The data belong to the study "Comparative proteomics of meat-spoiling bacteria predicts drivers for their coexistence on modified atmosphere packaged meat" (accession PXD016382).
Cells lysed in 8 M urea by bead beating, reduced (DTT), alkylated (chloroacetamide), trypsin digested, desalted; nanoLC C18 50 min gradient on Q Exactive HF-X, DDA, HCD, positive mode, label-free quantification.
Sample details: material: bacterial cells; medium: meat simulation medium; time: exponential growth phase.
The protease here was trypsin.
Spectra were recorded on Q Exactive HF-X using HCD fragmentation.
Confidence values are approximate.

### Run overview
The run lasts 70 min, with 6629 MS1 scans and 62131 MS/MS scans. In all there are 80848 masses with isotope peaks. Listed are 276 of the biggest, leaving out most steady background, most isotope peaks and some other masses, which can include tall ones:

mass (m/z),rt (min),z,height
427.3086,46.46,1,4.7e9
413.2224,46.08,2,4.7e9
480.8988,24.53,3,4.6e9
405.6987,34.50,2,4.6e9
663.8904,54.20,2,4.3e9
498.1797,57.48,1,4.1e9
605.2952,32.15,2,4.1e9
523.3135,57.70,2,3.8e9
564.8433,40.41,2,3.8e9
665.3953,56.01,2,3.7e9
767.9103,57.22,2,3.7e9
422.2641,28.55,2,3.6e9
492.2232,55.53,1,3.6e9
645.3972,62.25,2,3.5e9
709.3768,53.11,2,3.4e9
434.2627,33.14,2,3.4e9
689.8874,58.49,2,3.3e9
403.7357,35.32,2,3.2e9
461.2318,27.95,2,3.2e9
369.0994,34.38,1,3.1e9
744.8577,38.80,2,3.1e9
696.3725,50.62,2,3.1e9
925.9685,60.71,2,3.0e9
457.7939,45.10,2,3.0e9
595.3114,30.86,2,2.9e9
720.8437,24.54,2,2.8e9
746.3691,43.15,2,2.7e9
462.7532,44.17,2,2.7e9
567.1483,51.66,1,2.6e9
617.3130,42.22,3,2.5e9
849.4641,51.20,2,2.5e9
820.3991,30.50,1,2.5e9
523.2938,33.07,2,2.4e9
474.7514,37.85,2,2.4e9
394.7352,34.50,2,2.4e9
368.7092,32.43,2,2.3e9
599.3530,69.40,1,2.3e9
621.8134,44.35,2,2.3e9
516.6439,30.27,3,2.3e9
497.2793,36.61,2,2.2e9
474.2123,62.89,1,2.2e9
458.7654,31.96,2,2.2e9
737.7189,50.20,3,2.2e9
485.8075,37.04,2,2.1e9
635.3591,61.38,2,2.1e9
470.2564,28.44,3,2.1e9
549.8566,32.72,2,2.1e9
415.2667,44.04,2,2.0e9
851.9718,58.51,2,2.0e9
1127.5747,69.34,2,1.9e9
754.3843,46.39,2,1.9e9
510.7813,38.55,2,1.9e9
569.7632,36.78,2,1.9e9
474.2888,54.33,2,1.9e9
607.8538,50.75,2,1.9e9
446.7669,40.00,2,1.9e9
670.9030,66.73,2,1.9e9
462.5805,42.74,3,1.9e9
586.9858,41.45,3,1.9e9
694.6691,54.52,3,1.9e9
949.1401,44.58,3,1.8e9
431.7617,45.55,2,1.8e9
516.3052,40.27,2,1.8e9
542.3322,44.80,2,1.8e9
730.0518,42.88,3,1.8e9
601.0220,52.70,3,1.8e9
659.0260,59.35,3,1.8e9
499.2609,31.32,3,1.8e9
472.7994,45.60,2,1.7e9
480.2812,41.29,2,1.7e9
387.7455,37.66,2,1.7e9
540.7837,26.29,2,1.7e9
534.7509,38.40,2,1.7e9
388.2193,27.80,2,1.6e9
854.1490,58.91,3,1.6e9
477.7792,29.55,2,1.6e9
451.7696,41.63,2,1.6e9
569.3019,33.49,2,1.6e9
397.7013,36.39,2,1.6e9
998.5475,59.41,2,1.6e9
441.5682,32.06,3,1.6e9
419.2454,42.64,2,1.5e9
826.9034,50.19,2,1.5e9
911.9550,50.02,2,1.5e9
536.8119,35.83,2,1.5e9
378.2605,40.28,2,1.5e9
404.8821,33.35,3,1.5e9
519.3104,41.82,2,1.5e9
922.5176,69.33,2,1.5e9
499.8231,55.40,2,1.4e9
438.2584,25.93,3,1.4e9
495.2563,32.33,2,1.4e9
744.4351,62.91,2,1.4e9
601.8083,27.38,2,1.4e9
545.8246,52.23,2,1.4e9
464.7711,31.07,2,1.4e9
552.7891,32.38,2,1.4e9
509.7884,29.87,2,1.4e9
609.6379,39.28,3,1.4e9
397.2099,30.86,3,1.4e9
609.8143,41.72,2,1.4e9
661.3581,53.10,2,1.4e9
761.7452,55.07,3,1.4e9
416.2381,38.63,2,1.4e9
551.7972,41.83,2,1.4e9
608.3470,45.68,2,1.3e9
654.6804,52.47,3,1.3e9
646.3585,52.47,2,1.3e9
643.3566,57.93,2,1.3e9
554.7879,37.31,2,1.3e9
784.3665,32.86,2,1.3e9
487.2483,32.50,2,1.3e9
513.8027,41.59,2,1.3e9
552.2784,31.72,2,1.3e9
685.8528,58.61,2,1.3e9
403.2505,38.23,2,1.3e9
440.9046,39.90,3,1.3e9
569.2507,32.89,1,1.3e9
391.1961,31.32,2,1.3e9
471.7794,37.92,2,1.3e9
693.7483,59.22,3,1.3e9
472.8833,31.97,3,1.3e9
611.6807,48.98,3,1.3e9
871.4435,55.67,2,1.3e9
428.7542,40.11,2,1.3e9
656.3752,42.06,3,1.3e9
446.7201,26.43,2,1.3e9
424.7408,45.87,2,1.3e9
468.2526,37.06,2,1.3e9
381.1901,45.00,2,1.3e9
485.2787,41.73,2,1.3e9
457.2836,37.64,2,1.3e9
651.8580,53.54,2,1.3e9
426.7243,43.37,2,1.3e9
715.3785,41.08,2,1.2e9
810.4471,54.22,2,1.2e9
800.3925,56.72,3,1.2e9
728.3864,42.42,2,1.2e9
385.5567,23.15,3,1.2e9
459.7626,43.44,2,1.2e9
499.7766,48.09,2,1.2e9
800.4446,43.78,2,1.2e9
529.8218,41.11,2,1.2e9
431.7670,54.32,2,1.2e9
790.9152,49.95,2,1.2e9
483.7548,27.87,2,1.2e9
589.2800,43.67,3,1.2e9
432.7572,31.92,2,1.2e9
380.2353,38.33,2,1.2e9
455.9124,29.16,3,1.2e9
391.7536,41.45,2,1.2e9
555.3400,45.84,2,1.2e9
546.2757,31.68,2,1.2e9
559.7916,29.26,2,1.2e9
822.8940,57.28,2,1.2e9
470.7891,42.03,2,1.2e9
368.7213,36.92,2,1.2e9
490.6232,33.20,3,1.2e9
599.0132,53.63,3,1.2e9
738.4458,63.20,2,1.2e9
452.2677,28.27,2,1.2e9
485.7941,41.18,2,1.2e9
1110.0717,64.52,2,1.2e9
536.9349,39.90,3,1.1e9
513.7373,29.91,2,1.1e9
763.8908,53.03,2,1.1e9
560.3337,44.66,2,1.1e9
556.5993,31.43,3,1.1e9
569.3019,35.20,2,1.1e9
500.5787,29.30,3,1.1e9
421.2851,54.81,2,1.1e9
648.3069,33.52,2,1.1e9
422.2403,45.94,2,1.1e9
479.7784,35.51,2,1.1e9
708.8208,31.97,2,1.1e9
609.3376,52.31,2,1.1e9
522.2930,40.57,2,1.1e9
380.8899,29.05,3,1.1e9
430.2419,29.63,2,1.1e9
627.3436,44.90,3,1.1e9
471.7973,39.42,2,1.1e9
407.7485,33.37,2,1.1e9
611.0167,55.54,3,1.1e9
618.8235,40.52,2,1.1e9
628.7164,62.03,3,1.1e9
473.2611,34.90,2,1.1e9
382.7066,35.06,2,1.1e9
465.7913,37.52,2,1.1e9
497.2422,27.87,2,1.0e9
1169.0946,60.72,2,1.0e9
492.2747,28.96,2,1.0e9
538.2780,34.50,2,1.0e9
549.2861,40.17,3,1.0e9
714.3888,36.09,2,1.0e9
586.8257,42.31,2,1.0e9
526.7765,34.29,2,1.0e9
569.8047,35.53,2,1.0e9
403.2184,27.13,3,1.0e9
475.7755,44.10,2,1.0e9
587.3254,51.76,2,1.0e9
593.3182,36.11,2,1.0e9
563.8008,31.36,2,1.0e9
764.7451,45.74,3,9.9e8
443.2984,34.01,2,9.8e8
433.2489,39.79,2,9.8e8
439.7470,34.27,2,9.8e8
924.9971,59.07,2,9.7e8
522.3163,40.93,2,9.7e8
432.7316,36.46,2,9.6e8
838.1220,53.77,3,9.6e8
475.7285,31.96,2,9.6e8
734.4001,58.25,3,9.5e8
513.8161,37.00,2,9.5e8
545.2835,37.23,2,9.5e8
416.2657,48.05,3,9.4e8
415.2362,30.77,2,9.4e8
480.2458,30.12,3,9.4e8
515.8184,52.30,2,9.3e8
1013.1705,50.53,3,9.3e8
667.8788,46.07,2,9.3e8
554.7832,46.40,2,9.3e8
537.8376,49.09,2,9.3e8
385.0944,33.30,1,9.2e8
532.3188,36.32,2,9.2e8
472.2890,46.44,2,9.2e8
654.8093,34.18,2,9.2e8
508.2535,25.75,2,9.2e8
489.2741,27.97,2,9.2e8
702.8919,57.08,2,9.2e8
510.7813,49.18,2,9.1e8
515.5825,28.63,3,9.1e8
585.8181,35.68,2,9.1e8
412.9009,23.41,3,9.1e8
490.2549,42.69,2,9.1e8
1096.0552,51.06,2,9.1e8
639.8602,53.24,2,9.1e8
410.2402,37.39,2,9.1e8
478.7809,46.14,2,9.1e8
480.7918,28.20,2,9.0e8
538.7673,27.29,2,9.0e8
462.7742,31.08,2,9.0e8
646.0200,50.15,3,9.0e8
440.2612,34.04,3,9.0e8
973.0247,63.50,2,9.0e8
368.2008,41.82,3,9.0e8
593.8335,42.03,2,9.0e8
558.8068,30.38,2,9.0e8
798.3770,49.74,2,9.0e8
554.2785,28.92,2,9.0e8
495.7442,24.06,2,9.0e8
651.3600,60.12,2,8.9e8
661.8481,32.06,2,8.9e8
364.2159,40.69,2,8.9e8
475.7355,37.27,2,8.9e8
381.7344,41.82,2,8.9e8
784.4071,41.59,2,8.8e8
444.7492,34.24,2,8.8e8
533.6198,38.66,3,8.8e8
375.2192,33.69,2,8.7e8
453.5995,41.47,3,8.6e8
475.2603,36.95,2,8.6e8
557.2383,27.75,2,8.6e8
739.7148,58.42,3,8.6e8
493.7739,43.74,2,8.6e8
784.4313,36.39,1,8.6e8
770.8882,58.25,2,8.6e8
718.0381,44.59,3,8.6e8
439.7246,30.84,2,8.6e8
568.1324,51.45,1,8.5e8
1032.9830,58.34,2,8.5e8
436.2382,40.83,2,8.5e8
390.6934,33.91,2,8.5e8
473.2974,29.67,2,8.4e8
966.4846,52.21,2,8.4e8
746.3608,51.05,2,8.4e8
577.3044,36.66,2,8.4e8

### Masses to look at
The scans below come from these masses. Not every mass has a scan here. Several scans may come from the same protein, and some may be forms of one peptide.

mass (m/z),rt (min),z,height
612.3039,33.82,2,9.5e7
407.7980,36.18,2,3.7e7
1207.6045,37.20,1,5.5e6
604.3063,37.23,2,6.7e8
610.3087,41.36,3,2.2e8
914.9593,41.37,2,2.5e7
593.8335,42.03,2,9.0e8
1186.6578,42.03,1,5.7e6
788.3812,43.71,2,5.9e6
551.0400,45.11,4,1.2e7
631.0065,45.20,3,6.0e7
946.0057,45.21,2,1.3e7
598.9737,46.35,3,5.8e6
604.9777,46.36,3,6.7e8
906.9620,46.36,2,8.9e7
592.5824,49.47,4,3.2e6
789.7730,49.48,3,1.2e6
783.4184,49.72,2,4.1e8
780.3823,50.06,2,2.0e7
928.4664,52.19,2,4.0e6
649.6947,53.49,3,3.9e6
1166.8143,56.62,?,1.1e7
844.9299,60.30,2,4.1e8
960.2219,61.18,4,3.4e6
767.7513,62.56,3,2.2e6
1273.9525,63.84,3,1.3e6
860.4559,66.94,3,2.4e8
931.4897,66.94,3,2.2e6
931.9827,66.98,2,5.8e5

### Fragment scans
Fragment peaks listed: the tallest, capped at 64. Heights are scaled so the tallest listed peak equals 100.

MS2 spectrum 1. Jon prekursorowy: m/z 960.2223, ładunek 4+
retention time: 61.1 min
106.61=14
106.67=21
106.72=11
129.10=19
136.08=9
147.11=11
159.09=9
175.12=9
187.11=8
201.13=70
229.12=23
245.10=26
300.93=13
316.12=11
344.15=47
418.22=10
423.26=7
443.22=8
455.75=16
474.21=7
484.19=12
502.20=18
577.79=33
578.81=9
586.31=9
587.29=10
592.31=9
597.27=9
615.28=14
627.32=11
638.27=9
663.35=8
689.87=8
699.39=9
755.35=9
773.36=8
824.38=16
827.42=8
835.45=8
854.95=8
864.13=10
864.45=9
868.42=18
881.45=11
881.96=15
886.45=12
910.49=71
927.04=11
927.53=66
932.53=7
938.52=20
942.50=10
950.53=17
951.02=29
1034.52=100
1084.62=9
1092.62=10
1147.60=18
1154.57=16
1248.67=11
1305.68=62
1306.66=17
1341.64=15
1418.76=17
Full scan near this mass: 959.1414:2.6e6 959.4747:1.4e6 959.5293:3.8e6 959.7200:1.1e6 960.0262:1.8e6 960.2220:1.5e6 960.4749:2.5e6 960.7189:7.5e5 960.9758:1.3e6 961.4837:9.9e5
Matched peaks:
910.49 → y7
201.13 → a2
344.15 → b3
577.79 → y9²⁺
229.12 → b2
455.75 → y7²⁺
1154.57 → y9
1341.64 → b23²⁺
586.31 → y4
175.12 → y1
638.27 → int PFFMD
699.39 → y5
136.08 → immonium Y
443.22 → b4
Peptide call: DIDVTTSNLVDISNKEHYPFFMDPM[+15.9949]PNLYFTR picked at isotope +2
How sure: 0.60
Other possibilities: none
Source protein: Arginine deiminase (arcA, A0AAW9JM70), if the peptide is right

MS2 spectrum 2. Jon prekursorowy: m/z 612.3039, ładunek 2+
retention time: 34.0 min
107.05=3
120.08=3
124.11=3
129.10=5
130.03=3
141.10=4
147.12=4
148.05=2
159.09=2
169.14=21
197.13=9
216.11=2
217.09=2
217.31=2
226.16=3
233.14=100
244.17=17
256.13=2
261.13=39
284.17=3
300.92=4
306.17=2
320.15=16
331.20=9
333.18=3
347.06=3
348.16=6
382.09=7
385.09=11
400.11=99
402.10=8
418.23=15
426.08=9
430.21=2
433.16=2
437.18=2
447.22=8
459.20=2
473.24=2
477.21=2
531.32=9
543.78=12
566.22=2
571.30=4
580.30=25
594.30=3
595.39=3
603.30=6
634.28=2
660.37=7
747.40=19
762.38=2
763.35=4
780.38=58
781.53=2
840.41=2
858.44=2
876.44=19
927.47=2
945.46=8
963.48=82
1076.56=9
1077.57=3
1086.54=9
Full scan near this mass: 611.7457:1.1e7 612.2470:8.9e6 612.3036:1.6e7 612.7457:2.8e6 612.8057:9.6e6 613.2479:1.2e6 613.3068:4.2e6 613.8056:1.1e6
Matched peaks:
233.14 → a2
963.48 → y9
261.13 → b2
580.30 → p-CH4SO²⁺
747.40 → y7
876.44 → y8
244.17 → y2
418.23 → y4
331.20 → y3
197.13 → b2-CH4SO
1076.56 → y10
531.32 → y5
945.46 → y9-H2O
660.37 → y6
603.30 → p-H2O²⁺
348.16 → b3
129.10 → y1-H2O
147.12 → y1
226.16 → y2-H2O
284.17 → b3-CH4SO
217.09 → int SE
477.21 → b4
858.44 → y8-H2O
433.16 → int SESE
430.21 → y8-NH3²⁺
473.24 → y9-H2O²⁺
Peptide call: M[+15.9949]LSESEISSPK
How sure: 0.99
Other possibilities: none
Source protein: Arginine deiminase (arcA, A0AAW9JM70)

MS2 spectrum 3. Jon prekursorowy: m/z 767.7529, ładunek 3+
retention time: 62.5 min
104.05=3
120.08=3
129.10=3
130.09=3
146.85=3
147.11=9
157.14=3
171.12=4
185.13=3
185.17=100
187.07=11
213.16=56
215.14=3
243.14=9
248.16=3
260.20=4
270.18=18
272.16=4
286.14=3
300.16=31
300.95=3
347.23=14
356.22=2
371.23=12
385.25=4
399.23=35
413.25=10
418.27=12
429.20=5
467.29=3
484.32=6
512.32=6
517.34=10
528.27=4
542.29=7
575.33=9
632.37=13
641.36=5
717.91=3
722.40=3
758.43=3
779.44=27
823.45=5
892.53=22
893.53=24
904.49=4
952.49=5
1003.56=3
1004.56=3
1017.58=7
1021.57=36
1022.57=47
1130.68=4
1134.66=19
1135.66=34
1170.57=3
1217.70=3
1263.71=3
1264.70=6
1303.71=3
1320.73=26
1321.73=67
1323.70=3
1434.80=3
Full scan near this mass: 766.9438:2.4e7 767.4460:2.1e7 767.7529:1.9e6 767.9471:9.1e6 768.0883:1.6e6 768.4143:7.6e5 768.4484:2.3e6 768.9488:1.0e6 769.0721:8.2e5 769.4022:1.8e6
Matched peaks:
347.23 → y3
147.11 → y1
575.33 → y5
1017.58 → b9
823.45 → y7
952.49 → y8
904.49 → b8
272.16 → b3
1130.68 → b10
120.08 → immonium F
722.40 → y6
1170.57 → y10
104.05 → immonium M
185.13 → b2
157.14 → a2
248.16 → y2
130.09 → y1-NH3
129.10 → y1-H2O
1217.70 → b11
Peptide call: IASALREYLLSMETFPMVTK picked at isotope +1
How sure: 0.90
Other possibilities: none
Source protein: Arginine deiminase (arcA, A0AAW9JM70)

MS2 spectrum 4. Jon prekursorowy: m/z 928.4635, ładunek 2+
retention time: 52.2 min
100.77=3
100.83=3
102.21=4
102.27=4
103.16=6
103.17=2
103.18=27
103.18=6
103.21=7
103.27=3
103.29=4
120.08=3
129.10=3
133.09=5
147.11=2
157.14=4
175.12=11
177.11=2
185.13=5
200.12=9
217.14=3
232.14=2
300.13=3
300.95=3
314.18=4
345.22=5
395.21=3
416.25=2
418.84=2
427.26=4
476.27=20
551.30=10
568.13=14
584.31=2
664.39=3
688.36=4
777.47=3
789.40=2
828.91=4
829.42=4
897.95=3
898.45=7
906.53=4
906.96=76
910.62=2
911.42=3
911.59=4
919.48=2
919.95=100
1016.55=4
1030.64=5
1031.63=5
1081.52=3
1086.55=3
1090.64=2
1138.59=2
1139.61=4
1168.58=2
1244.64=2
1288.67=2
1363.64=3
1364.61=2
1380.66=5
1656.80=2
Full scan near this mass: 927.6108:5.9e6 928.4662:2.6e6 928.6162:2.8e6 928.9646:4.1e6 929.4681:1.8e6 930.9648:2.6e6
Matched peaks:
919.95 → p-NH3²⁺
476.27 → y4
175.12 → y1
200.12 → b1
1380.66 → b12
828.91 → y15²⁺
688.36 → y6
1016.55 → y9
1363.64 → b12-NH3
1656.80 → y15
232.14 → y2
789.40 → y7
1168.58 → b10
1244.64 → y11
Peptide call: [+43.0058]-RPGEEVENLTPDIMGR
How sure: 0.40
Other possibilities: none
Source protein: Arginine deiminase (arcA, A0AAW9JM70), if the peptide is right

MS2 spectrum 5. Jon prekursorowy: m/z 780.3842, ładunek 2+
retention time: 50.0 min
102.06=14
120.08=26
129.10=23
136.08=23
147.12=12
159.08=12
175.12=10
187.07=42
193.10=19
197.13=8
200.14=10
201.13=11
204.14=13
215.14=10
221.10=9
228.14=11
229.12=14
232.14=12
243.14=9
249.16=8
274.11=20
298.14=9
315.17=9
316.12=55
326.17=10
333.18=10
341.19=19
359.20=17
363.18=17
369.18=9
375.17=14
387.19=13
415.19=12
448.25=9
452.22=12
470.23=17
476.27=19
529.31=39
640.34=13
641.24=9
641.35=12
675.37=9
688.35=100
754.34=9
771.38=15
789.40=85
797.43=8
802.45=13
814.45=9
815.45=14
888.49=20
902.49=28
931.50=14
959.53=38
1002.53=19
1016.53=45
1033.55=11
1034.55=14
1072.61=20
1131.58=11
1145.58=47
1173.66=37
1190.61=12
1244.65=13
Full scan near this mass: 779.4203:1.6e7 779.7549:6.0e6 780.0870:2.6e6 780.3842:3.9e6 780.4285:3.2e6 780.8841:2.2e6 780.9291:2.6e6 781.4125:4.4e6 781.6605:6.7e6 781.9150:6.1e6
Matched peaks:
688.35 → y6
789.40 → y7
316.12 → b3
1145.58 → y10
1016.53 → y9
187.07 → b2
902.49 → y8
476.27 → y4
363.18 → y3
771.38 → p-H2O²⁺
102.06 → immonium E
229.12 → int EV
387.19 → a4
1244.65 → y11
232.14 → y2
159.08 → a2
415.19 → b4
228.14 → int NL
201.13 → int EV-CO
200.14 → int NL-CO
215.14 → int LT
326.17 → int PDI
175.12 → y1
754.34 → b7-NH3
197.13 → int LT-H2O
Peptide call: GEEVENLTPDIMGR
How sure: 0.99
Other possibilities: none
Source protein: Arginine deiminase (arcA, A0AAW9JM70)

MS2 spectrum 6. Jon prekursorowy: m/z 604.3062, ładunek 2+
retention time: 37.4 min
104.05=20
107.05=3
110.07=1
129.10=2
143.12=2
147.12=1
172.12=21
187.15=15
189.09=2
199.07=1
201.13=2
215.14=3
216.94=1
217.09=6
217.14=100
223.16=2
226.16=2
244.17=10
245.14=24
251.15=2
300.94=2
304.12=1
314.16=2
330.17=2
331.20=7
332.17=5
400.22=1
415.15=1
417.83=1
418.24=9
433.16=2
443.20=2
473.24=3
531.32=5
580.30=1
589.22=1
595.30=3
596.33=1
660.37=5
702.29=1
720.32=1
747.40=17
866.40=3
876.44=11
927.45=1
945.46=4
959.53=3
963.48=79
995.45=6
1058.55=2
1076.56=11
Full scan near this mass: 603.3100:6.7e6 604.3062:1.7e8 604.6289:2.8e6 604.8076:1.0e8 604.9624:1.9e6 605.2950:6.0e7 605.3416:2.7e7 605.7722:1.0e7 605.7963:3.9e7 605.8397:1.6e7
Against scan 2, this peptide measures about 16.00 Da lighter. Shared peaks include that scan's y3, y4, y5, y6, y7, y8, y9 and y10. Moved by the same mass: scan 2's b2 to 245.14, b3 to 332.17.
Matched peaks:
217.14 → a2
963.48 → y9
245.14 → b2
104.05 → immonium M
747.40 → y7
1076.56 → y10
876.44 → y8
244.17 → y2
418.24 → y4
331.20 → y3
531.32 → y5
332.17 → b3
660.37 → y6
945.46 → y9-H2O
473.24 → y9-H2O²⁺
595.30 → p-H2O²⁺
433.16 → int SESE
201.13 → int LS
314.16 → b3-H2O
330.17 → int LSE
129.10 → y1-H2O
226.16 → y2-H2O
443.20 → b4-H2O
1058.55 → y10-H2O
147.12 → y1
304.12 → int SES
400.22 → y4-H2O
Peptide call: MLSESEISSPK
How sure: 0.99
Other possibilities: none
Source protein: Arginine deiminase (arcA, A0AAW9JM70)

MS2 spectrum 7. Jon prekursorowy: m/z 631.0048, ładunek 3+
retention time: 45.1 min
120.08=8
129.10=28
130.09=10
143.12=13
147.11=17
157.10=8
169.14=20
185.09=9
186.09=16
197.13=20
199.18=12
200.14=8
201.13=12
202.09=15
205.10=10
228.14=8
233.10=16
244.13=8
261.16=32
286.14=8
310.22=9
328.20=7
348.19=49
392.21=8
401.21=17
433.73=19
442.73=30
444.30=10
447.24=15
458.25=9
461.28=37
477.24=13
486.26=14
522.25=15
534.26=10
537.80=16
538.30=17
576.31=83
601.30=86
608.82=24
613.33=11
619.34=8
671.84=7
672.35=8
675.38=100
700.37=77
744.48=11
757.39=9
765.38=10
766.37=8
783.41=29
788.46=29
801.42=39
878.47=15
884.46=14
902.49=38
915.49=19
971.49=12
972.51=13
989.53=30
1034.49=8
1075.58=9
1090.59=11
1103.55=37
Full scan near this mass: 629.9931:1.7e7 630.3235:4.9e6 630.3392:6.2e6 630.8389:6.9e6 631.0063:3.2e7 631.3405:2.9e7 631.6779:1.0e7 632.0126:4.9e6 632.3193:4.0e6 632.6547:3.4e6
Matched peaks:
675.38 → y6
601.30 → b5
576.31 → y5
700.37 → b6
348.19 → y3
801.42 → b7
461.28 → y4
1103.55 → b10
261.16 → y2
442.73 → b8-H2O²⁺
783.41 → b7-H2O
788.46 → y7
129.10 → y1-H2O
608.82 → b11²⁺
147.11 → y1
401.21 → b7²⁺
202.09 → int SN
884.46 → b8-H2O
972.51 → y9-NH3
971.49 → b9-H2O
201.13 → int VT
1090.59 → y10
130.09 → y1-NH3
228.14 → int NL
244.13 → y2-NH3
200.14 → int NL-CO
392.21 → b7-H2O²⁺
Peptide call: TRDIDVTTSNLVDISNK
How sure: 0.99
Other possibilities: none
Source protein: Arginine deiminase (arcA, A0AAW9JM70)

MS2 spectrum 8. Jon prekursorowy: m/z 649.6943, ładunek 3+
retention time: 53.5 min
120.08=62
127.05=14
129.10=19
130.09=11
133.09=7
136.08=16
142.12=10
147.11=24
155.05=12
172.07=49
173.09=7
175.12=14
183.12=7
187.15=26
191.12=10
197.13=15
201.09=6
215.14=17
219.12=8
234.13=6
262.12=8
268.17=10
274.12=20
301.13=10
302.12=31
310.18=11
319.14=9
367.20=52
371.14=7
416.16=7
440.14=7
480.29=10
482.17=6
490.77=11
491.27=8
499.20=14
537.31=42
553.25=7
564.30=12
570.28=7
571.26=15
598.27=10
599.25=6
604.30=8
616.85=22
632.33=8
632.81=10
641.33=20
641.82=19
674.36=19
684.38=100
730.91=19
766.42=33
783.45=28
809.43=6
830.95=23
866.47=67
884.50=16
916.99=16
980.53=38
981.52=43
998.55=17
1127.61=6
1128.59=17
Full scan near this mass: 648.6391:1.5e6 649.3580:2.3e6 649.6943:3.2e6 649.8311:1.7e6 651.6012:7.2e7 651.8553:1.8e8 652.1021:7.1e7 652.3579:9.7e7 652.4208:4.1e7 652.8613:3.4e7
Matched peaks:
866.47 → y16²⁺
120.08 → immonium F
766.42 → y14²⁺
187.15 → a2
830.95 → y15²⁺
616.85 → y11²⁺
674.36 → y12²⁺
730.91 → y13²⁺
215.14 → b2
916.99 → y17²⁺
197.13 → b2-H2O
175.12 → y1
268.17 → b3-H2O
Peptide call: LTAEAIDAGGIREVFIDR picked at isotope +1
How sure: 0.90
Other possibilities: none
Source protein: Arginine deiminase (arcA, A0AAW9JM70)

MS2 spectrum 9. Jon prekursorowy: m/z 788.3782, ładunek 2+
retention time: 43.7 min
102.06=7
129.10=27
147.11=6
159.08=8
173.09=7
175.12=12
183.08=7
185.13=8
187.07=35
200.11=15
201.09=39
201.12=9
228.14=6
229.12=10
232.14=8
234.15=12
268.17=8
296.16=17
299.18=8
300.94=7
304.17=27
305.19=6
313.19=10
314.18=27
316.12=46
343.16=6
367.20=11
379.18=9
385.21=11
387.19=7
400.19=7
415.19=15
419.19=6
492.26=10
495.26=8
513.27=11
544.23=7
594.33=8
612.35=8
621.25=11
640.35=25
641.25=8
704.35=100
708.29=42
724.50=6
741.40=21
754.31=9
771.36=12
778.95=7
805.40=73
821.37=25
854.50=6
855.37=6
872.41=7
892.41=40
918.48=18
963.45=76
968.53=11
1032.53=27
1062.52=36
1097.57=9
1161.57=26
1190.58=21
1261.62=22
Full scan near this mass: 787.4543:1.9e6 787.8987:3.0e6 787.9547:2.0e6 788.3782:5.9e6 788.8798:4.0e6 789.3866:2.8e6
Against scan 5, the neutral mass is about 15.99 Da heavier. Shared peaks include that scan's b2, b3, b4, y1 and y2. Shifted by that mass: scan 5's y3 to 379.18, y4 to 492.26, y6 to 704.35, y7 to 805.40, y8 to 918.48.
Matched peaks:
704.35 → y6
805.40 → y7
316.12 → b3
187.07 → b2
1032.53 → y9
1161.57 → y10
640.35 → y6-CH4SO
741.40 → y7-CH4SO
918.48 → y8
415.19 → b4
175.12 → y1
771.36 → b7
968.53 → y9-CH4SO
492.26 → y4
1097.57 → y10-CH4SO
379.18 → y3
641.25 → b6-NH3
159.08 → a2
232.14 → y2
387.19 → a4
872.41 → b8
544.23 → b5
102.06 → immonium E
343.16 → int VEN
Peptide call: GEEVENLTPDIM[+15.9949]GR
How sure: 0.99
Other possibilities: none
Source protein: Arginine deiminase (arcA, A0AAW9JM70)

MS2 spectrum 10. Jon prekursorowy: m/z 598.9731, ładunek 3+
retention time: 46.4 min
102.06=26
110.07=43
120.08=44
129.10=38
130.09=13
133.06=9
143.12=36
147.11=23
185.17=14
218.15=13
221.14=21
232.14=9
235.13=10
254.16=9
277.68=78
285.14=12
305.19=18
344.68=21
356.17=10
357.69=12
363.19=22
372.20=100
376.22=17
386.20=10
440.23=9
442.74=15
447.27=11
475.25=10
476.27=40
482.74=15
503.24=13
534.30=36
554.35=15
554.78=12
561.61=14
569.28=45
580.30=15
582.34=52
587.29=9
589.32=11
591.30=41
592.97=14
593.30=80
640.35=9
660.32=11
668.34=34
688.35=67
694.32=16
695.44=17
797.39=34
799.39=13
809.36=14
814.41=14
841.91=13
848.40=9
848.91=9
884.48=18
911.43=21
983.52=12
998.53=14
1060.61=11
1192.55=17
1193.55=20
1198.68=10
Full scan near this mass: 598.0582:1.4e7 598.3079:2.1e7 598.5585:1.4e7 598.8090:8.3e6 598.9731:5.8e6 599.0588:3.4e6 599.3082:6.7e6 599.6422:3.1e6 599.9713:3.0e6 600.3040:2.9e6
Against scan 5, the neutral mass is about 235.14 Da heavier. The peaks in common include scan 5's y2, y3, y4 and y6.
Matched peaks:
593.30 → p-NH3³⁺
688.35 → y6
569.28 → b5
591.30 → y5
476.27 → y4
668.34 → b6
797.39 → b7
102.06 → immonium E
363.19 → y3
344.68 → y6²⁺
911.43 → b8
884.48 → y8
442.74 → y8²⁺
998.53 → y9
592.97 → p-H2O³⁺
285.14 → b5²⁺
660.32 → b12²⁺
386.20 → y7²⁺
640.35 → a6
254.16 → b2
232.14 → y2
440.23 → b4
Peptide call: RPGEEVENLT[-18.0106]PDIMGR
How sure: 0.90
Other possibilities: none
Source protein: Arginine deiminase (arcA, A0AAW9JM70)

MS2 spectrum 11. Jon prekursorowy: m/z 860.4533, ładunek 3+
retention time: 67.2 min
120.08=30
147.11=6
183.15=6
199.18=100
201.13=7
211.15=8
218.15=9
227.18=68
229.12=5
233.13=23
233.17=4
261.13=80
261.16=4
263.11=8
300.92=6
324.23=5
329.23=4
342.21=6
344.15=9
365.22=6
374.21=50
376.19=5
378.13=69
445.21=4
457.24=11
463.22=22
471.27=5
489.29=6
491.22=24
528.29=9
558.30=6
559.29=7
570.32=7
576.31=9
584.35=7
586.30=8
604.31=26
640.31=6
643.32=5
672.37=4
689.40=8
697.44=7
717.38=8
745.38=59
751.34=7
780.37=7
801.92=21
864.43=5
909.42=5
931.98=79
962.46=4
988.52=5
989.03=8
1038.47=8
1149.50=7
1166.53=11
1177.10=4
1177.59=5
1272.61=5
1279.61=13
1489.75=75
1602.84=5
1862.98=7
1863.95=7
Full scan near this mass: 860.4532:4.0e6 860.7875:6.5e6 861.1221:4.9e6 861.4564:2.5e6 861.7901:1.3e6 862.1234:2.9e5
Matched peaks:
199.18 → a2
261.13 → int PY
931.98 → y15²⁺
1489.75 → y12
378.13 → int FDD
227.18 → b2
745.38 → y12²⁺
374.21 → int IPY
120.08 → immonium F
604.31 → b5
491.22 → int LFDD
233.13 → int PY-CO
801.92 → y13²⁺
1279.61 → y10
1166.53 → y9
576.31 → a5
528.29 → y4
344.15 → int DDI
218.15 → y2
263.11 → int FD
1038.47 → y8
689.40 → a6
717.38 → b6
586.30 → b5-H2O
989.03 → y16²⁺ iso1
211.15 → int IP
201.13 → y2-NH3
780.37 → y6
697.44 → int PYLPII
1149.50 → y9-NH3
584.35 → int PYLPI
183.15 → int IP-CO
365.22 → y3
147.11 → y1
640.31 → y10²⁺
376.19 → int LFD
471.27 → b4-H2O
909.42 → y7
988.52 → y16²⁺
324.23 → int LPI
1602.84 → y13
643.32 → y5
229.12 → int DI
233.17 → int LF-CO
261.16 → int LF
1177.10 → y19²⁺
Peptide call: LLFDDIPYLPIIQEEHDYFAK
How sure: 0.99
Other possibilities: none
Source protein: Arginine deiminase (arcA, A0AAW9JM70)

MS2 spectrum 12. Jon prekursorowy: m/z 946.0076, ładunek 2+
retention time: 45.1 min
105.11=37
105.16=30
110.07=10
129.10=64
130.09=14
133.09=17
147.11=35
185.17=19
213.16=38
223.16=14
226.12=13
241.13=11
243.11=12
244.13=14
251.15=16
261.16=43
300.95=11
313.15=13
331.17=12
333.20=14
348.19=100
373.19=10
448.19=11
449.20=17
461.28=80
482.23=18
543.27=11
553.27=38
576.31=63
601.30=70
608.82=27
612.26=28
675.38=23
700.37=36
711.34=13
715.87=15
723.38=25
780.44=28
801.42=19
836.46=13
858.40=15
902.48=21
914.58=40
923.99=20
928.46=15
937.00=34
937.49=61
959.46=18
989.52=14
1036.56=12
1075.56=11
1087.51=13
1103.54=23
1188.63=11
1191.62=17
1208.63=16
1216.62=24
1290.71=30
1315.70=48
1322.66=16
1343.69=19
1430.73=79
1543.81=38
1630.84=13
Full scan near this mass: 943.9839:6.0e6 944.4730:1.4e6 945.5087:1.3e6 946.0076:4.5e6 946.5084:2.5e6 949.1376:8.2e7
The same neutral mass as scan 7, in a different charge state and at about the same time. Recurring here: scan 7's b10, b11²⁺, y1, y2, y3, y4, y5 and y6.
Matched peaks:
348.19 → y3
461.28 → y4
1430.73 → b13
601.30 → b5
129.10 → y1-H2O
576.31 → y5
937.49 → p-NH3²⁺
1315.70 → b12
261.16 → y2
1543.81 → b14
213.16 → int LV
700.37 → b6
147.11 → y1
937.00 → p-H2O²⁺
1290.71 → y12
608.82 → b11²⁺
1216.62 → b11
1103.54 → b10
675.38 → y6
902.48 → b8
185.17 → int LV-CO
801.42 → b7
1191.62 → y11
715.87 → b13²⁺
989.52 → y9
244.13 → y2-NH3
130.09 → y1-NH3
1630.84 → b15
331.17 → y3-NH3
543.27 → b10-H2O²⁺
1188.63 → a11
241.13 → b2-NH3
373.19 → b3
Peptide call: TRDIDVTTSNLVDISNK
How sure: 0.99
Other possibilities: none
Source protein: Arginine deiminase (arcA, A0AAW9JM70)

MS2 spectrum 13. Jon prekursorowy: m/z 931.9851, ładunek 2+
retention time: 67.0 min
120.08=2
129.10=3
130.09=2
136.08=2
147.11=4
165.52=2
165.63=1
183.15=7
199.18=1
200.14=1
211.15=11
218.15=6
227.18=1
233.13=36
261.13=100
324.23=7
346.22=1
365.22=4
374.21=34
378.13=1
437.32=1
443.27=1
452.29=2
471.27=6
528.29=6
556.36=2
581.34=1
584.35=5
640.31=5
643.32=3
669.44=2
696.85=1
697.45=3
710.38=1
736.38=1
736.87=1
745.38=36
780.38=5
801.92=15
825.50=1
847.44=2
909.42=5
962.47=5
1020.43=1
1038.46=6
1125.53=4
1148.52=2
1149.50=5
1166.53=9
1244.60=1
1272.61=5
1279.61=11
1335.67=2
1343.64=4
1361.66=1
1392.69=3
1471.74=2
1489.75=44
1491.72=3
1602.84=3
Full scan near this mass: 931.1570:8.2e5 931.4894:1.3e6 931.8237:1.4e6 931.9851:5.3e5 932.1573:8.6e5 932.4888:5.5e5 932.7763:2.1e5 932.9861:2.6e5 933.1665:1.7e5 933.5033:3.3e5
Compared with scan 11, the neutral mass is about 716.38 Da lighter. Shared peaks include that scan's y8, y9, y10, y10²⁺, y12, y12²⁺, y13 and y13²⁺.
Matched peaks:
261.13 → b2
1489.75 → y12
745.38 → y12²⁺
233.13 → a2
374.21 → b3
801.92 → y13²⁺
1279.61 → y10
211.15 → int LP
1166.53 → y9
183.15 → int LP-CO
324.23 → int LPI
1038.46 → y8
528.29 → y4
471.27 → b4
218.15 → y2
780.38 → y6
584.35 → b5
909.42 → y7
640.31 → y10²⁺
1149.50 → y9-NH3
365.22 → y3
147.11 → y1
1392.69 → y11
643.32 → y5
129.10 → y1-H2O
1602.84 → y13
556.36 → a5
1148.52 → y9-H2O
1471.74 → y12-H2O
452.29 → int PIIQ
136.08 → immonium Y
130.09 → y1-NH3
120.08 → immonium F
1335.67 → b11
199.18 → int II-CO
736.87 → y12-NH3²⁺
346.22 → a3
710.38 → int PIIQEE
696.85 → y11²⁺
443.27 → a4
581.34 → int PIIQE
736.38 → y12-H2O²⁺
200.14 → y2-H2O
227.18 → int II
437.32 → int LPII
825.50 → b7
Peptide call: PYLPIIQEEHDYFAK
How sure: 0.99
Other possibilities: none
Source protein: Arginine deiminase (arcA, A0AAW9JM70)

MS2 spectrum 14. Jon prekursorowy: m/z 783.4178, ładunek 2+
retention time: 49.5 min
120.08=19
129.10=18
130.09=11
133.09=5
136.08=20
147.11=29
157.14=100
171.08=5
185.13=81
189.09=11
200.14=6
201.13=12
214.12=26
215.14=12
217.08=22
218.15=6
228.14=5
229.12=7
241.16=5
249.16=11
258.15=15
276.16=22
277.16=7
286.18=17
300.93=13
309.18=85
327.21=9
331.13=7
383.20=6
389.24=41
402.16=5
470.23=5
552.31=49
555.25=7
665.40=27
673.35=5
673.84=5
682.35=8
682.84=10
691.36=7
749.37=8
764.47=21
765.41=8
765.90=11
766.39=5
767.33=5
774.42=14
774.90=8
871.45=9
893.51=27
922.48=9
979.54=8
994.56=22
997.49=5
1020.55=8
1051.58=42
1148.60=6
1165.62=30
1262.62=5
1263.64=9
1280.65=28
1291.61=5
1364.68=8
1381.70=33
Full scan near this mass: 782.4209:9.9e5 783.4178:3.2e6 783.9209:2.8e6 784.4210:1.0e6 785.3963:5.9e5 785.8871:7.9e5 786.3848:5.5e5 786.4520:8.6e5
Matched peaks:
157.14 → a2
185.13 → b2
552.31 → y4
1051.58 → y9
389.24 → y3
1381.70 → y12
1165.62 → y10
147.11 → y1
1280.65 → y11
893.51 → y7
665.40 → y5
994.56 → y8
276.16 → y2
217.08 → int TD
764.47 → y6
136.08 → immonium Y
129.10 → y1-H2O
286.18 → b3
258.15 → y2-H2O
774.42 → p-H2O²⁺
215.14 → int LT
201.13 → int EV-CO
130.09 → y1-NH3
189.09 → int TD-CO
249.16 → int LY-CO
682.84 → y12-NH3²⁺
1263.64 → y11-NH3
774.90 → p-NH3²⁺
1364.68 → y12-NH3
682.35 → y12-H2O²⁺
331.13 → int TDN
229.12 → int EV
277.16 → int LY
555.25 → b6-NH3
691.36 → y12²⁺
1148.60 → y10-NH3
383.20 → b4-H2O
997.49 → b10-NH3
Peptide call: ALTDNGTEVLYLEK
How sure: 0.99
Other possibilities: none
Source protein: Arginine deiminase (arcA, A0AAW9JM70)

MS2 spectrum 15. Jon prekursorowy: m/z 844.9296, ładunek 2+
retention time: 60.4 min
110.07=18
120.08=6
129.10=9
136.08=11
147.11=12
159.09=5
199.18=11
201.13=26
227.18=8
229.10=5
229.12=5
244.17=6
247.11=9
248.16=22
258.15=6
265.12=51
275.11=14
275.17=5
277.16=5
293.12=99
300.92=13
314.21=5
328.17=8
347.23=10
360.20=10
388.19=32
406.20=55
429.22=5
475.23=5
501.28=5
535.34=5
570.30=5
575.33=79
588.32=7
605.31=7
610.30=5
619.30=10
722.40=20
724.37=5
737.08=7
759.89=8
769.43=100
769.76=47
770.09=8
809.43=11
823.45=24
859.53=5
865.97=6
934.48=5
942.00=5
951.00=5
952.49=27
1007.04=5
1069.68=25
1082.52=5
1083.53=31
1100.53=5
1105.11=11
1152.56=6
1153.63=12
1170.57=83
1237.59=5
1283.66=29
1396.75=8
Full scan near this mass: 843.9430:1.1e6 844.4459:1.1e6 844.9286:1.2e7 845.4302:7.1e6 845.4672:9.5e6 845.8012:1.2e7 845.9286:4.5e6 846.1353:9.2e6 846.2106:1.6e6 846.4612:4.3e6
Matched peaks:
293.12 → b2
1170.57 → y10
575.33 → y5
406.20 → b3
265.12 → a2
388.19 → b3-H2O
1083.53 → y9
1283.66 → y11
952.49 → y8
201.13 → int LS
823.45 → y7
248.16 → y2
722.40 → y6
275.11 → b2-H2O
147.11 → y1
199.18 → int LL-CO
136.08 → immonium Y
347.23 → y3
129.10 → y1-H2O
328.17 → int PMV
1396.75 → y12
227.18 → int LL
1152.56 → y10-H2O
120.08 → immonium F
501.28 → b4-H2O
314.21 → int LLS
429.22 → int PMVT
229.10 → int PM
277.16 → int YL
934.48 → y8-H2O
475.23 → int ETFP
Peptide call: EYLLSMETFPMVTK
How sure: 0.99
Other possibilities: none
Source protein: Arginine deiminase (arcA, A0AAW9JM70)

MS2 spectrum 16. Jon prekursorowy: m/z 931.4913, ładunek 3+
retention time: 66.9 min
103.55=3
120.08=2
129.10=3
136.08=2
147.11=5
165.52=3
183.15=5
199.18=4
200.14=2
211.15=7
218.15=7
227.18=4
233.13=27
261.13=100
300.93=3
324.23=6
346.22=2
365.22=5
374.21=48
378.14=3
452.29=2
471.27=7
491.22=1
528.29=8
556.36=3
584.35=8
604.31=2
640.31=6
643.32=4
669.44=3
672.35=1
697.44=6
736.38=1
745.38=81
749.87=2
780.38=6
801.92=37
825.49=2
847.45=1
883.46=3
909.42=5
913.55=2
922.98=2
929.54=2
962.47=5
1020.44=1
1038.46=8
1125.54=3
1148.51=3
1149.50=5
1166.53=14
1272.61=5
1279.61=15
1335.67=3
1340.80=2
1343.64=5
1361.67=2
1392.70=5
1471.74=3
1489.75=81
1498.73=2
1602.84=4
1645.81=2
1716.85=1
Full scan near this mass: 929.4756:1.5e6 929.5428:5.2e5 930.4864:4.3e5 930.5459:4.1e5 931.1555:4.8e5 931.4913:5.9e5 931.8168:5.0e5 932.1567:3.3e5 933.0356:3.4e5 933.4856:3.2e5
Compared with scan 11, this peptide measures about 213.11 Da heavier. Recurring here: that scan's y8, y9, y10, y10²⁺, y12, y12²⁺, y13 and y13²⁺.
Matched peaks:
261.13 → int PY
745.38 → y12²⁺
1489.75 → y12
374.21 → int IPY
801.92 → y13²⁺
233.13 → int PY-CO
1279.61 → y10
1166.53 → y9
1038.46 → y8
528.29 → y4
584.35 → int PYLPI
211.15 → int IP
471.27 → int PYLP
218.15 → y2
324.23 → int LPI
640.31 → y10²⁺
697.44 → int PYLPII
780.38 → y6
183.15 → int IP-CO
909.42 → y7
365.22 → y3
147.11 → y1
1392.70 → y11
1149.50 → y9-NH3
1602.84 → y13
199.18 → int LL-CO
643.32 → y5
227.18 → int LL
883.46 → y14²⁺
378.14 → int FDD
1471.74 → y12-H2O
129.10 → y1-H2O
1148.51 → y9-H2O
120.08 → immonium F
452.29 → int PIIQ
922.98 → y15-H2O²⁺
136.08 → immonium Y
200.14 → y2-H2O
736.38 → y12-H2O²⁺
491.22 → int LFDD
Peptide call: GRLLFDDIPYLPIIQEEHDYFAK
How sure: 0.99
Other possibilities: none
Source protein: Arginine deiminase (arcA, A0AAW9JM70)

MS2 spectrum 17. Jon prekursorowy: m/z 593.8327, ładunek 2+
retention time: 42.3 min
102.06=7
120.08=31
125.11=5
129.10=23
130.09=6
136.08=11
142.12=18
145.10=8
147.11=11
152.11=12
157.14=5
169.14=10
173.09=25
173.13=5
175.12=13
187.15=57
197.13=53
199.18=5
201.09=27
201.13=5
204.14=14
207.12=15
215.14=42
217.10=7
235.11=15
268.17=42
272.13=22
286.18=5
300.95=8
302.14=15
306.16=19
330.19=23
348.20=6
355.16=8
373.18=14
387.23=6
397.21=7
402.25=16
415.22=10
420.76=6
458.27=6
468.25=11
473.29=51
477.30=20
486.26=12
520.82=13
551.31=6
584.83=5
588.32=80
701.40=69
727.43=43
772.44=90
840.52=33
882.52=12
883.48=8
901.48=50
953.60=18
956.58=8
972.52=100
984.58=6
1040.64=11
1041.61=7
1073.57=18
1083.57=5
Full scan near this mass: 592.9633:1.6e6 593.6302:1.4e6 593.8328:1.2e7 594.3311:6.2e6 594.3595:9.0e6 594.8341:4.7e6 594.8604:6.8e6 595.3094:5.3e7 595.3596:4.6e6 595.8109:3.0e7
Matched peaks:
972.52 → y10
772.44 → y8
588.32 → y6
701.40 → y7
187.15 → a2
197.13 → b2-H2O
473.29 → y5
901.48 → y9
268.17 → b3-H2O
215.14 → b2
201.09 → int AE
173.09 → int TA
272.13 → int AEA
1073.57 → y11
402.25 → y4
302.14 → int TAE
373.18 → int TAEA
175.12 → y1
486.26 → b5
468.25 → b5-H2O
415.22 → b4
145.10 → int TA-CO
883.48 → y9-H2O
397.21 → b4-H2O
102.06 → immonium E
387.23 → a4
458.27 → a5
584.83 → p-H2O²⁺
286.18 → b3
Peptide call: LTAEAIDAGGIR
How sure: 0.99
Other possibilities: none
Source protein: Arginine deiminase (arcA, A0AAW9JM70)
Probably co-isolated: FSIIGRPNVGK, 2+, precursor 594.36. Ions: y1 147.11, y2 204.14, b2 235.11, b3 348.20, y7 727.43, y8 840.52, y9 953.60, b9 984.58, y10 1040.64

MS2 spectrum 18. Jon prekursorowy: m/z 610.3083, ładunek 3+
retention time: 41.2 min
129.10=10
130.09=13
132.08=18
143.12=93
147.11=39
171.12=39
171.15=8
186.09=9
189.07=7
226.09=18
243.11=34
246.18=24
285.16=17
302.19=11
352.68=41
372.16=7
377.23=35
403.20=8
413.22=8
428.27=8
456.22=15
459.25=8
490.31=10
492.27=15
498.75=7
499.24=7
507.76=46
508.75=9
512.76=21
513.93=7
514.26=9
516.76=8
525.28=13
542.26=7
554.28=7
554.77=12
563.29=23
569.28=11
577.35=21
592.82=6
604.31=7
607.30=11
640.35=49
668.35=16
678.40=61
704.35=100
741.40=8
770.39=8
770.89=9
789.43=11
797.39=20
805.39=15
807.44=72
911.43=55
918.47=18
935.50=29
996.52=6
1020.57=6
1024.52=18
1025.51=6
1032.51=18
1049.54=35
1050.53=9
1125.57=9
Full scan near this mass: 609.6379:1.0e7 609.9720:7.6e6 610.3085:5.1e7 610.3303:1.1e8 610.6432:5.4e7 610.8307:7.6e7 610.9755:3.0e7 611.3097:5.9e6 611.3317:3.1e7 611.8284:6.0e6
Relative to scan 9, this peptide measures about 253.16 Da heavier. Shared peaks include that scan's y4, y6, y7 and y8. Moved by the same mass: scan 9's b3 to 569.28 (b5 here), b4 to 668.35 (b6 here), b5 to 797.39 (b7 here), b7 to 1024.52 (b9 here), b8 to 1125.57 (b10 here).
Matched peaks:
704.35 → y6
911.43 → b8
640.35 → a6
507.76 → y9-H2O²⁺
352.68 → y6²⁺
563.29 → b10²⁺
512.76 → b9²⁺
797.39 → b7
1024.52 → b9
918.47 → y8
668.35 → b6
492.27 → y4
805.39 → y7
456.22 → b8²⁺
554.77 → b10-NH3²⁺
569.28 → b5
607.30 → y5
1125.57 → b10
516.76 → y9²⁺
428.27 → y4-CH4SO
741.40 → y7-CH4SO
403.20 → y7²⁺
604.31 → p-H2O³⁺
554.28 → b10-H2O²⁺
Peptide call: RPGEEVENLTPDIM[+15.9949]GR
How sure: 0.99
Other possibilities: none
Source protein: Arginine deiminase (arcA, A0AAW9JM70)
Probably co-isolated: GLNQETSIMVK, 2+, precursor 610.33. Ions: y1 147.11, b2 171.12, y2 246.18, b3 285.16, y3 377.23, b4 413.22, y4 490.31, y5 577.35, y6 678.40, y7 807.44, y8 935.50, y9 1049.54

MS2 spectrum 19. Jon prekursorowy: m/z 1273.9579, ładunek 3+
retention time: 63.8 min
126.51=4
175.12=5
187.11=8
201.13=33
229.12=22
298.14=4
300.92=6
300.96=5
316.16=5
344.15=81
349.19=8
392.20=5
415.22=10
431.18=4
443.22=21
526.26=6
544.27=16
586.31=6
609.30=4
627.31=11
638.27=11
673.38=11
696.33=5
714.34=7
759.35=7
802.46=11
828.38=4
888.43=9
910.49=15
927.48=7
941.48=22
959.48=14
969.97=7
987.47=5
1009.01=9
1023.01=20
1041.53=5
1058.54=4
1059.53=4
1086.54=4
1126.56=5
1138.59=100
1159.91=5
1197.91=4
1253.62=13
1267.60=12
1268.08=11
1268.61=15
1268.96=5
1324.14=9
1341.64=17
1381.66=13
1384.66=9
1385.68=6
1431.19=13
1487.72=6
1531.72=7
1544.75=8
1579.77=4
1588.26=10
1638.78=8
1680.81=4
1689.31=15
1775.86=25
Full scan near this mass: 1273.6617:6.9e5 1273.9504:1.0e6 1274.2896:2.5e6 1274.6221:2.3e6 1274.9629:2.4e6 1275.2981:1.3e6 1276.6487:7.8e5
Matched peaks:
1138.59 → y9
344.15 → b3
201.13 → a2
1775.86 → y14
941.48 → b17²⁺
229.12 → b2
443.22 → b4
1023.01 → b18²⁺
1341.64 → b23²⁺
544.27 → b5
910.49 → y7
1689.31 → y28²⁺
959.48 → b9
1253.62 → y10
1381.66 → y22²⁺
1431.19 → y23²⁺
1267.60 → y20²⁺
627.31 → y10²⁺
415.22 → a4
1588.26 → y26²⁺
888.43 → y14²⁺
1324.14 → y21²⁺
1384.66 → y11
1544.75 → y25²⁺
1638.78 → y27²⁺
969.97 → y15²⁺
1531.72 → y12
714.34 → b7-H2O
1487.72 → b14
586.31 → y4
526.26 → b5-H2O
316.16 → a3
175.12 → y1
1041.53 → y8
392.20 → int PFF
1058.54 → b10
828.38 → b8-H2O
1579.77 → y26-NH3²⁺
1197.91 → y30³⁺
1680.81 → y28-NH3²⁺
Peptide call: DIDVTTSNLVDISNKEHYPFFMDPMPNLYFTR
How sure: 0.99
Other possibilities: none
Source protein: Arginine deiminase (arcA, A0AAW9JM70)

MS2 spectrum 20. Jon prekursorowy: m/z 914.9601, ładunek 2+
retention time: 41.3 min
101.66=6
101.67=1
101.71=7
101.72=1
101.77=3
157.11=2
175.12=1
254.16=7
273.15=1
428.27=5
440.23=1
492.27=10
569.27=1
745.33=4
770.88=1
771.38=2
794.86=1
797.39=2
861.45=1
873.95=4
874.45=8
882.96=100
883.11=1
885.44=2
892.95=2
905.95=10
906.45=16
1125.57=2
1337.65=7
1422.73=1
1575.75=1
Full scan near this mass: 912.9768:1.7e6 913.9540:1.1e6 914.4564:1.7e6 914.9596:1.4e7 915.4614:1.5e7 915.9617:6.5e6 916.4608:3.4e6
Same neutral mass as scan 18, at another charge and at about the same time. Recurring here: scan 18's b5, b7, b10 and y4.
Matched peaks:
882.96 → p-CH4SO²⁺
906.45 → p-NH3²⁺
905.95 → p-H2O²⁺
492.27 → y4
254.16 → b2
1337.65 → b12
428.27 → y4-CH4SO
1125.57 → b10
157.11 → y1-H2O
797.39 → b7
1575.75 → y14
175.12 → y1
440.23 → b4
569.27 → b5
Peptide call: RPGEEVENLTPDIM[+15.9949]GR
How sure: 0.90
Other possibilities: none
Source protein: Arginine deiminase (arcA, A0AAW9JM70)

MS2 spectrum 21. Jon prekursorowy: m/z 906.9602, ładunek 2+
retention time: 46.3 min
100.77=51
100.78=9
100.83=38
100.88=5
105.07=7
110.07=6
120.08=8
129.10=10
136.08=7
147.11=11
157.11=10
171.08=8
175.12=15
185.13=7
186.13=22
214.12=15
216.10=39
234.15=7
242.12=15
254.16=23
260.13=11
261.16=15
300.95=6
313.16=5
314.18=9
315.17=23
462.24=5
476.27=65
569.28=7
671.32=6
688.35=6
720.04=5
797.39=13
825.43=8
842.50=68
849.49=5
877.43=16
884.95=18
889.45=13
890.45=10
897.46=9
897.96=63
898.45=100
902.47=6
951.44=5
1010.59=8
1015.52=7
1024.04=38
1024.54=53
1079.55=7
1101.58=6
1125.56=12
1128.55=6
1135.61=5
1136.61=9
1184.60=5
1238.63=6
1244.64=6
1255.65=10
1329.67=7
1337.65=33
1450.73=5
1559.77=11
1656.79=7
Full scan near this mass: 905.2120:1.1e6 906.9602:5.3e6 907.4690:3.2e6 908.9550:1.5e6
Against scan 18, this peptide measures about 16.00 Da lighter. Recurring here: that scan's b5, b7, b9 and b10. Moved by the same mass: scan 18's y4 to 476.27, y6 to 688.35, y8 to 902.47.
Matched peaks:
898.45 → p-NH3²⁺
476.27 → y4
897.96 → p-H2O²⁺
1024.54 → b9
1337.65 → b12
254.16 → b2
175.12 → y1
797.39 → b7
1125.56 → b10
1559.77 → y14
157.11 → y1-H2O
569.28 → b5
1656.79 → y15
1128.55 → y10-NH3
671.32 → y6-NH3
902.47 → y8
688.35 → y6
1244.64 → y11
1450.73 → b13
Peptide call: RPGEEVENLTPDIMGR
How sure: 0.99
Other possibilities: none
Source protein: Arginine deiminase (arcA, A0AAW9JM70)

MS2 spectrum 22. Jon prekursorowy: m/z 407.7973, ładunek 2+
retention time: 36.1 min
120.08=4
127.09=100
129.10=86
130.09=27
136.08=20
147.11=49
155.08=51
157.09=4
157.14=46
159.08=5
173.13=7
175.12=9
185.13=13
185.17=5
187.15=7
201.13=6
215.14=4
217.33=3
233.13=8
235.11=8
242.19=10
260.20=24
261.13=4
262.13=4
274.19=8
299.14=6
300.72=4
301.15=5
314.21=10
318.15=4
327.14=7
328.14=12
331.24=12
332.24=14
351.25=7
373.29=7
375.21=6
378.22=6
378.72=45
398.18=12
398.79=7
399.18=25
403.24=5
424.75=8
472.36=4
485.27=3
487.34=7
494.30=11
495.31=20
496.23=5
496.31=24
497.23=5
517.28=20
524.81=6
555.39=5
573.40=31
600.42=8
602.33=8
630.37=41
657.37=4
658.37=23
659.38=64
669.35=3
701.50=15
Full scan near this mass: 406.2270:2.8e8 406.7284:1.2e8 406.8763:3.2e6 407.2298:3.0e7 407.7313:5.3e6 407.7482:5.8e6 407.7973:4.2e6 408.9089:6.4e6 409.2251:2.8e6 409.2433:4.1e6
Matched peaks:
129.10 → y1-H2O
147.11 → y1
573.40 → y5
130.09 → y1-NH3
260.20 → y2
701.50 → y6
242.19 → b2
398.79 → p-H2O²⁺
351.25 → y6²⁺
373.29 → y3
555.39 → b5
472.36 → y4
Peptide call: LKTVLLK
How sure: 0.98
Other possibilities: none
Source protein: Arginine deiminase (arcA, A0AAW9JM70)
Probably co-isolated: GPYYAIK, 2+, precursor 406.23. Ions: b2 155.08, b3 318.15, y3 331.24, y4 494.30, y5 657.37

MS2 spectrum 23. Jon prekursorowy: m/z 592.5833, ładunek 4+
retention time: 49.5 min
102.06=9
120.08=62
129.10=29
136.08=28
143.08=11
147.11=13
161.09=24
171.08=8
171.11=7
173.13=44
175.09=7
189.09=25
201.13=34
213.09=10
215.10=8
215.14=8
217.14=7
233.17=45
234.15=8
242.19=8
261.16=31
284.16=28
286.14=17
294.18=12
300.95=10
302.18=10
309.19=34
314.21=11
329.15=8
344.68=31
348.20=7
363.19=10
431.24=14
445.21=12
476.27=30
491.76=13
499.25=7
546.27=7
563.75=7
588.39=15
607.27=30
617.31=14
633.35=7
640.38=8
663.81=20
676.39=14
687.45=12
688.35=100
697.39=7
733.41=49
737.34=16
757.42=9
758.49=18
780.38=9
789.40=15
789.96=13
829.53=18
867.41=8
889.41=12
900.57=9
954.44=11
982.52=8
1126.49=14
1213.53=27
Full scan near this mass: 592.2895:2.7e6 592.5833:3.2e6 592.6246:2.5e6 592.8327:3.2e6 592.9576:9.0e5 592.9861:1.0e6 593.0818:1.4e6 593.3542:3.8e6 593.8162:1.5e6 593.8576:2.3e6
Against scan 5, the neutral mass is about 807.55 Da heavier. The peaks in common include that scan's y3, y4, y6 and y7.
Matched peaks:
688.35 → y6
733.41 → b13²⁺
173.13 → a2
201.13 → b2
344.68 → y6²⁺
476.27 → y4
789.40 → y7
676.39 → b12²⁺
789.96 → b14²⁺
314.21 → b3
363.19 → y3
780.38 → y14²⁺
102.06 → immonium E
Peptide call: TVLLKRPGEEVENLTPDIMGR
How sure: 0.90
Other possibilities: none
Source protein: Arginine deiminase (arcA, A0AAW9JM70)
Probably co-isolated: TSLFLSGDSSYADHFK, 3+, precursor 592.29. Ions: y1 147.11, b2 189.09, y2 294.18, b3 302.18, y4 546.27, y5 617.31, y7 867.41, y8 954.44, y10 1126.49, y11 1213.53

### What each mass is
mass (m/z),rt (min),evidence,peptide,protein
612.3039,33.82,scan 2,M[+15.9949]LSESEISSPK,arcA
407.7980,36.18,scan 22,LKTVLLK,arcA
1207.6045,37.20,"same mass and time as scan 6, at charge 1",MLSESEISSPK,arcA
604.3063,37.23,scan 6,MLSESEISSPK,arcA
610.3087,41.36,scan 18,RPGEEVENLTPDIM[+15.9949]GR,arcA
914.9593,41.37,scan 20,RPGEEVENLTPDIM[+15.9949]GR,arcA
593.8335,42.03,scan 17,LTAEAIDAGGIR,arcA
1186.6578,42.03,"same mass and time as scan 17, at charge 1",LTAEAIDAGGIR,arcA
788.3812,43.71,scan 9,GEEVENLTPDIM[+15.9949]GR,arcA
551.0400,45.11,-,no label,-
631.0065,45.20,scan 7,TRDIDVTTSNLVDISNK,arcA
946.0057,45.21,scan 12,TRDIDVTTSNLVDISNK,arcA
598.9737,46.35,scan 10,RPGEEVENLT[-18.0106]PDIMGR,arcA
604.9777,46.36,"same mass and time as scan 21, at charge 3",RPGEEVENLTPDIMGR,arcA
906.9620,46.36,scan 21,RPGEEVENLTPDIMGR,arcA
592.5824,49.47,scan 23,TVLLKRPGEEVENLTPDIMGR,arcA
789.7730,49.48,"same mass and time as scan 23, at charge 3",TVLLKRPGEEVENLTPDIMGR,arcA
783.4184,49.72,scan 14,ALTDNGTEVLYLEK,arcA
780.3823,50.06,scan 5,GEEVENLTPDIMGR,arcA
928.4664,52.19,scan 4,[+43.0058]-RPGEEVENLTPDIMGR (only a guess),"arcA, if the peptide is right"
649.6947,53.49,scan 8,LTAEAIDAGGIREVFIDR picked at isotope +1,arcA
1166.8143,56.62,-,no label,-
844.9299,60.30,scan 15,EYLLSMETFPMVTK,arcA
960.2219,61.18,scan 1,DIDVTTSNLVDISNKEHYPFFMDPM[+15.9949]PNLYFTR picked at isotope +2 (uncertain),"arcA, if the peptide is right"
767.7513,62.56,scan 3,IASALREYLLSMETFPMVTK picked at isotope +1,arcA
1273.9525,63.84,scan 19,DIDVTTSNLVDISNKEHYPFFMDPMPNLYFTR,arcA
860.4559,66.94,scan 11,LLFDDIPYLPIIQEEHDYFAK,arcA
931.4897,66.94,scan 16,GRLLFDDIPYLPIIQEEHDYFAK,arcA
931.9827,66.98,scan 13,PYLPIIQEEHDYFAK,arcA

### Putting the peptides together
- Scans 2, 3, 5, 6, 7, 8, 9, 10, 11, 12, 13, 14, 15, 16, 17, 18, 19, 20, 21, 22 and 23: 15 peptides of Arginine deiminase (arcA, A0AAW9JM70). These scans cover residues 14-120 and 127-160 of its 412 residues. Scans 1 and 4 may belong here too.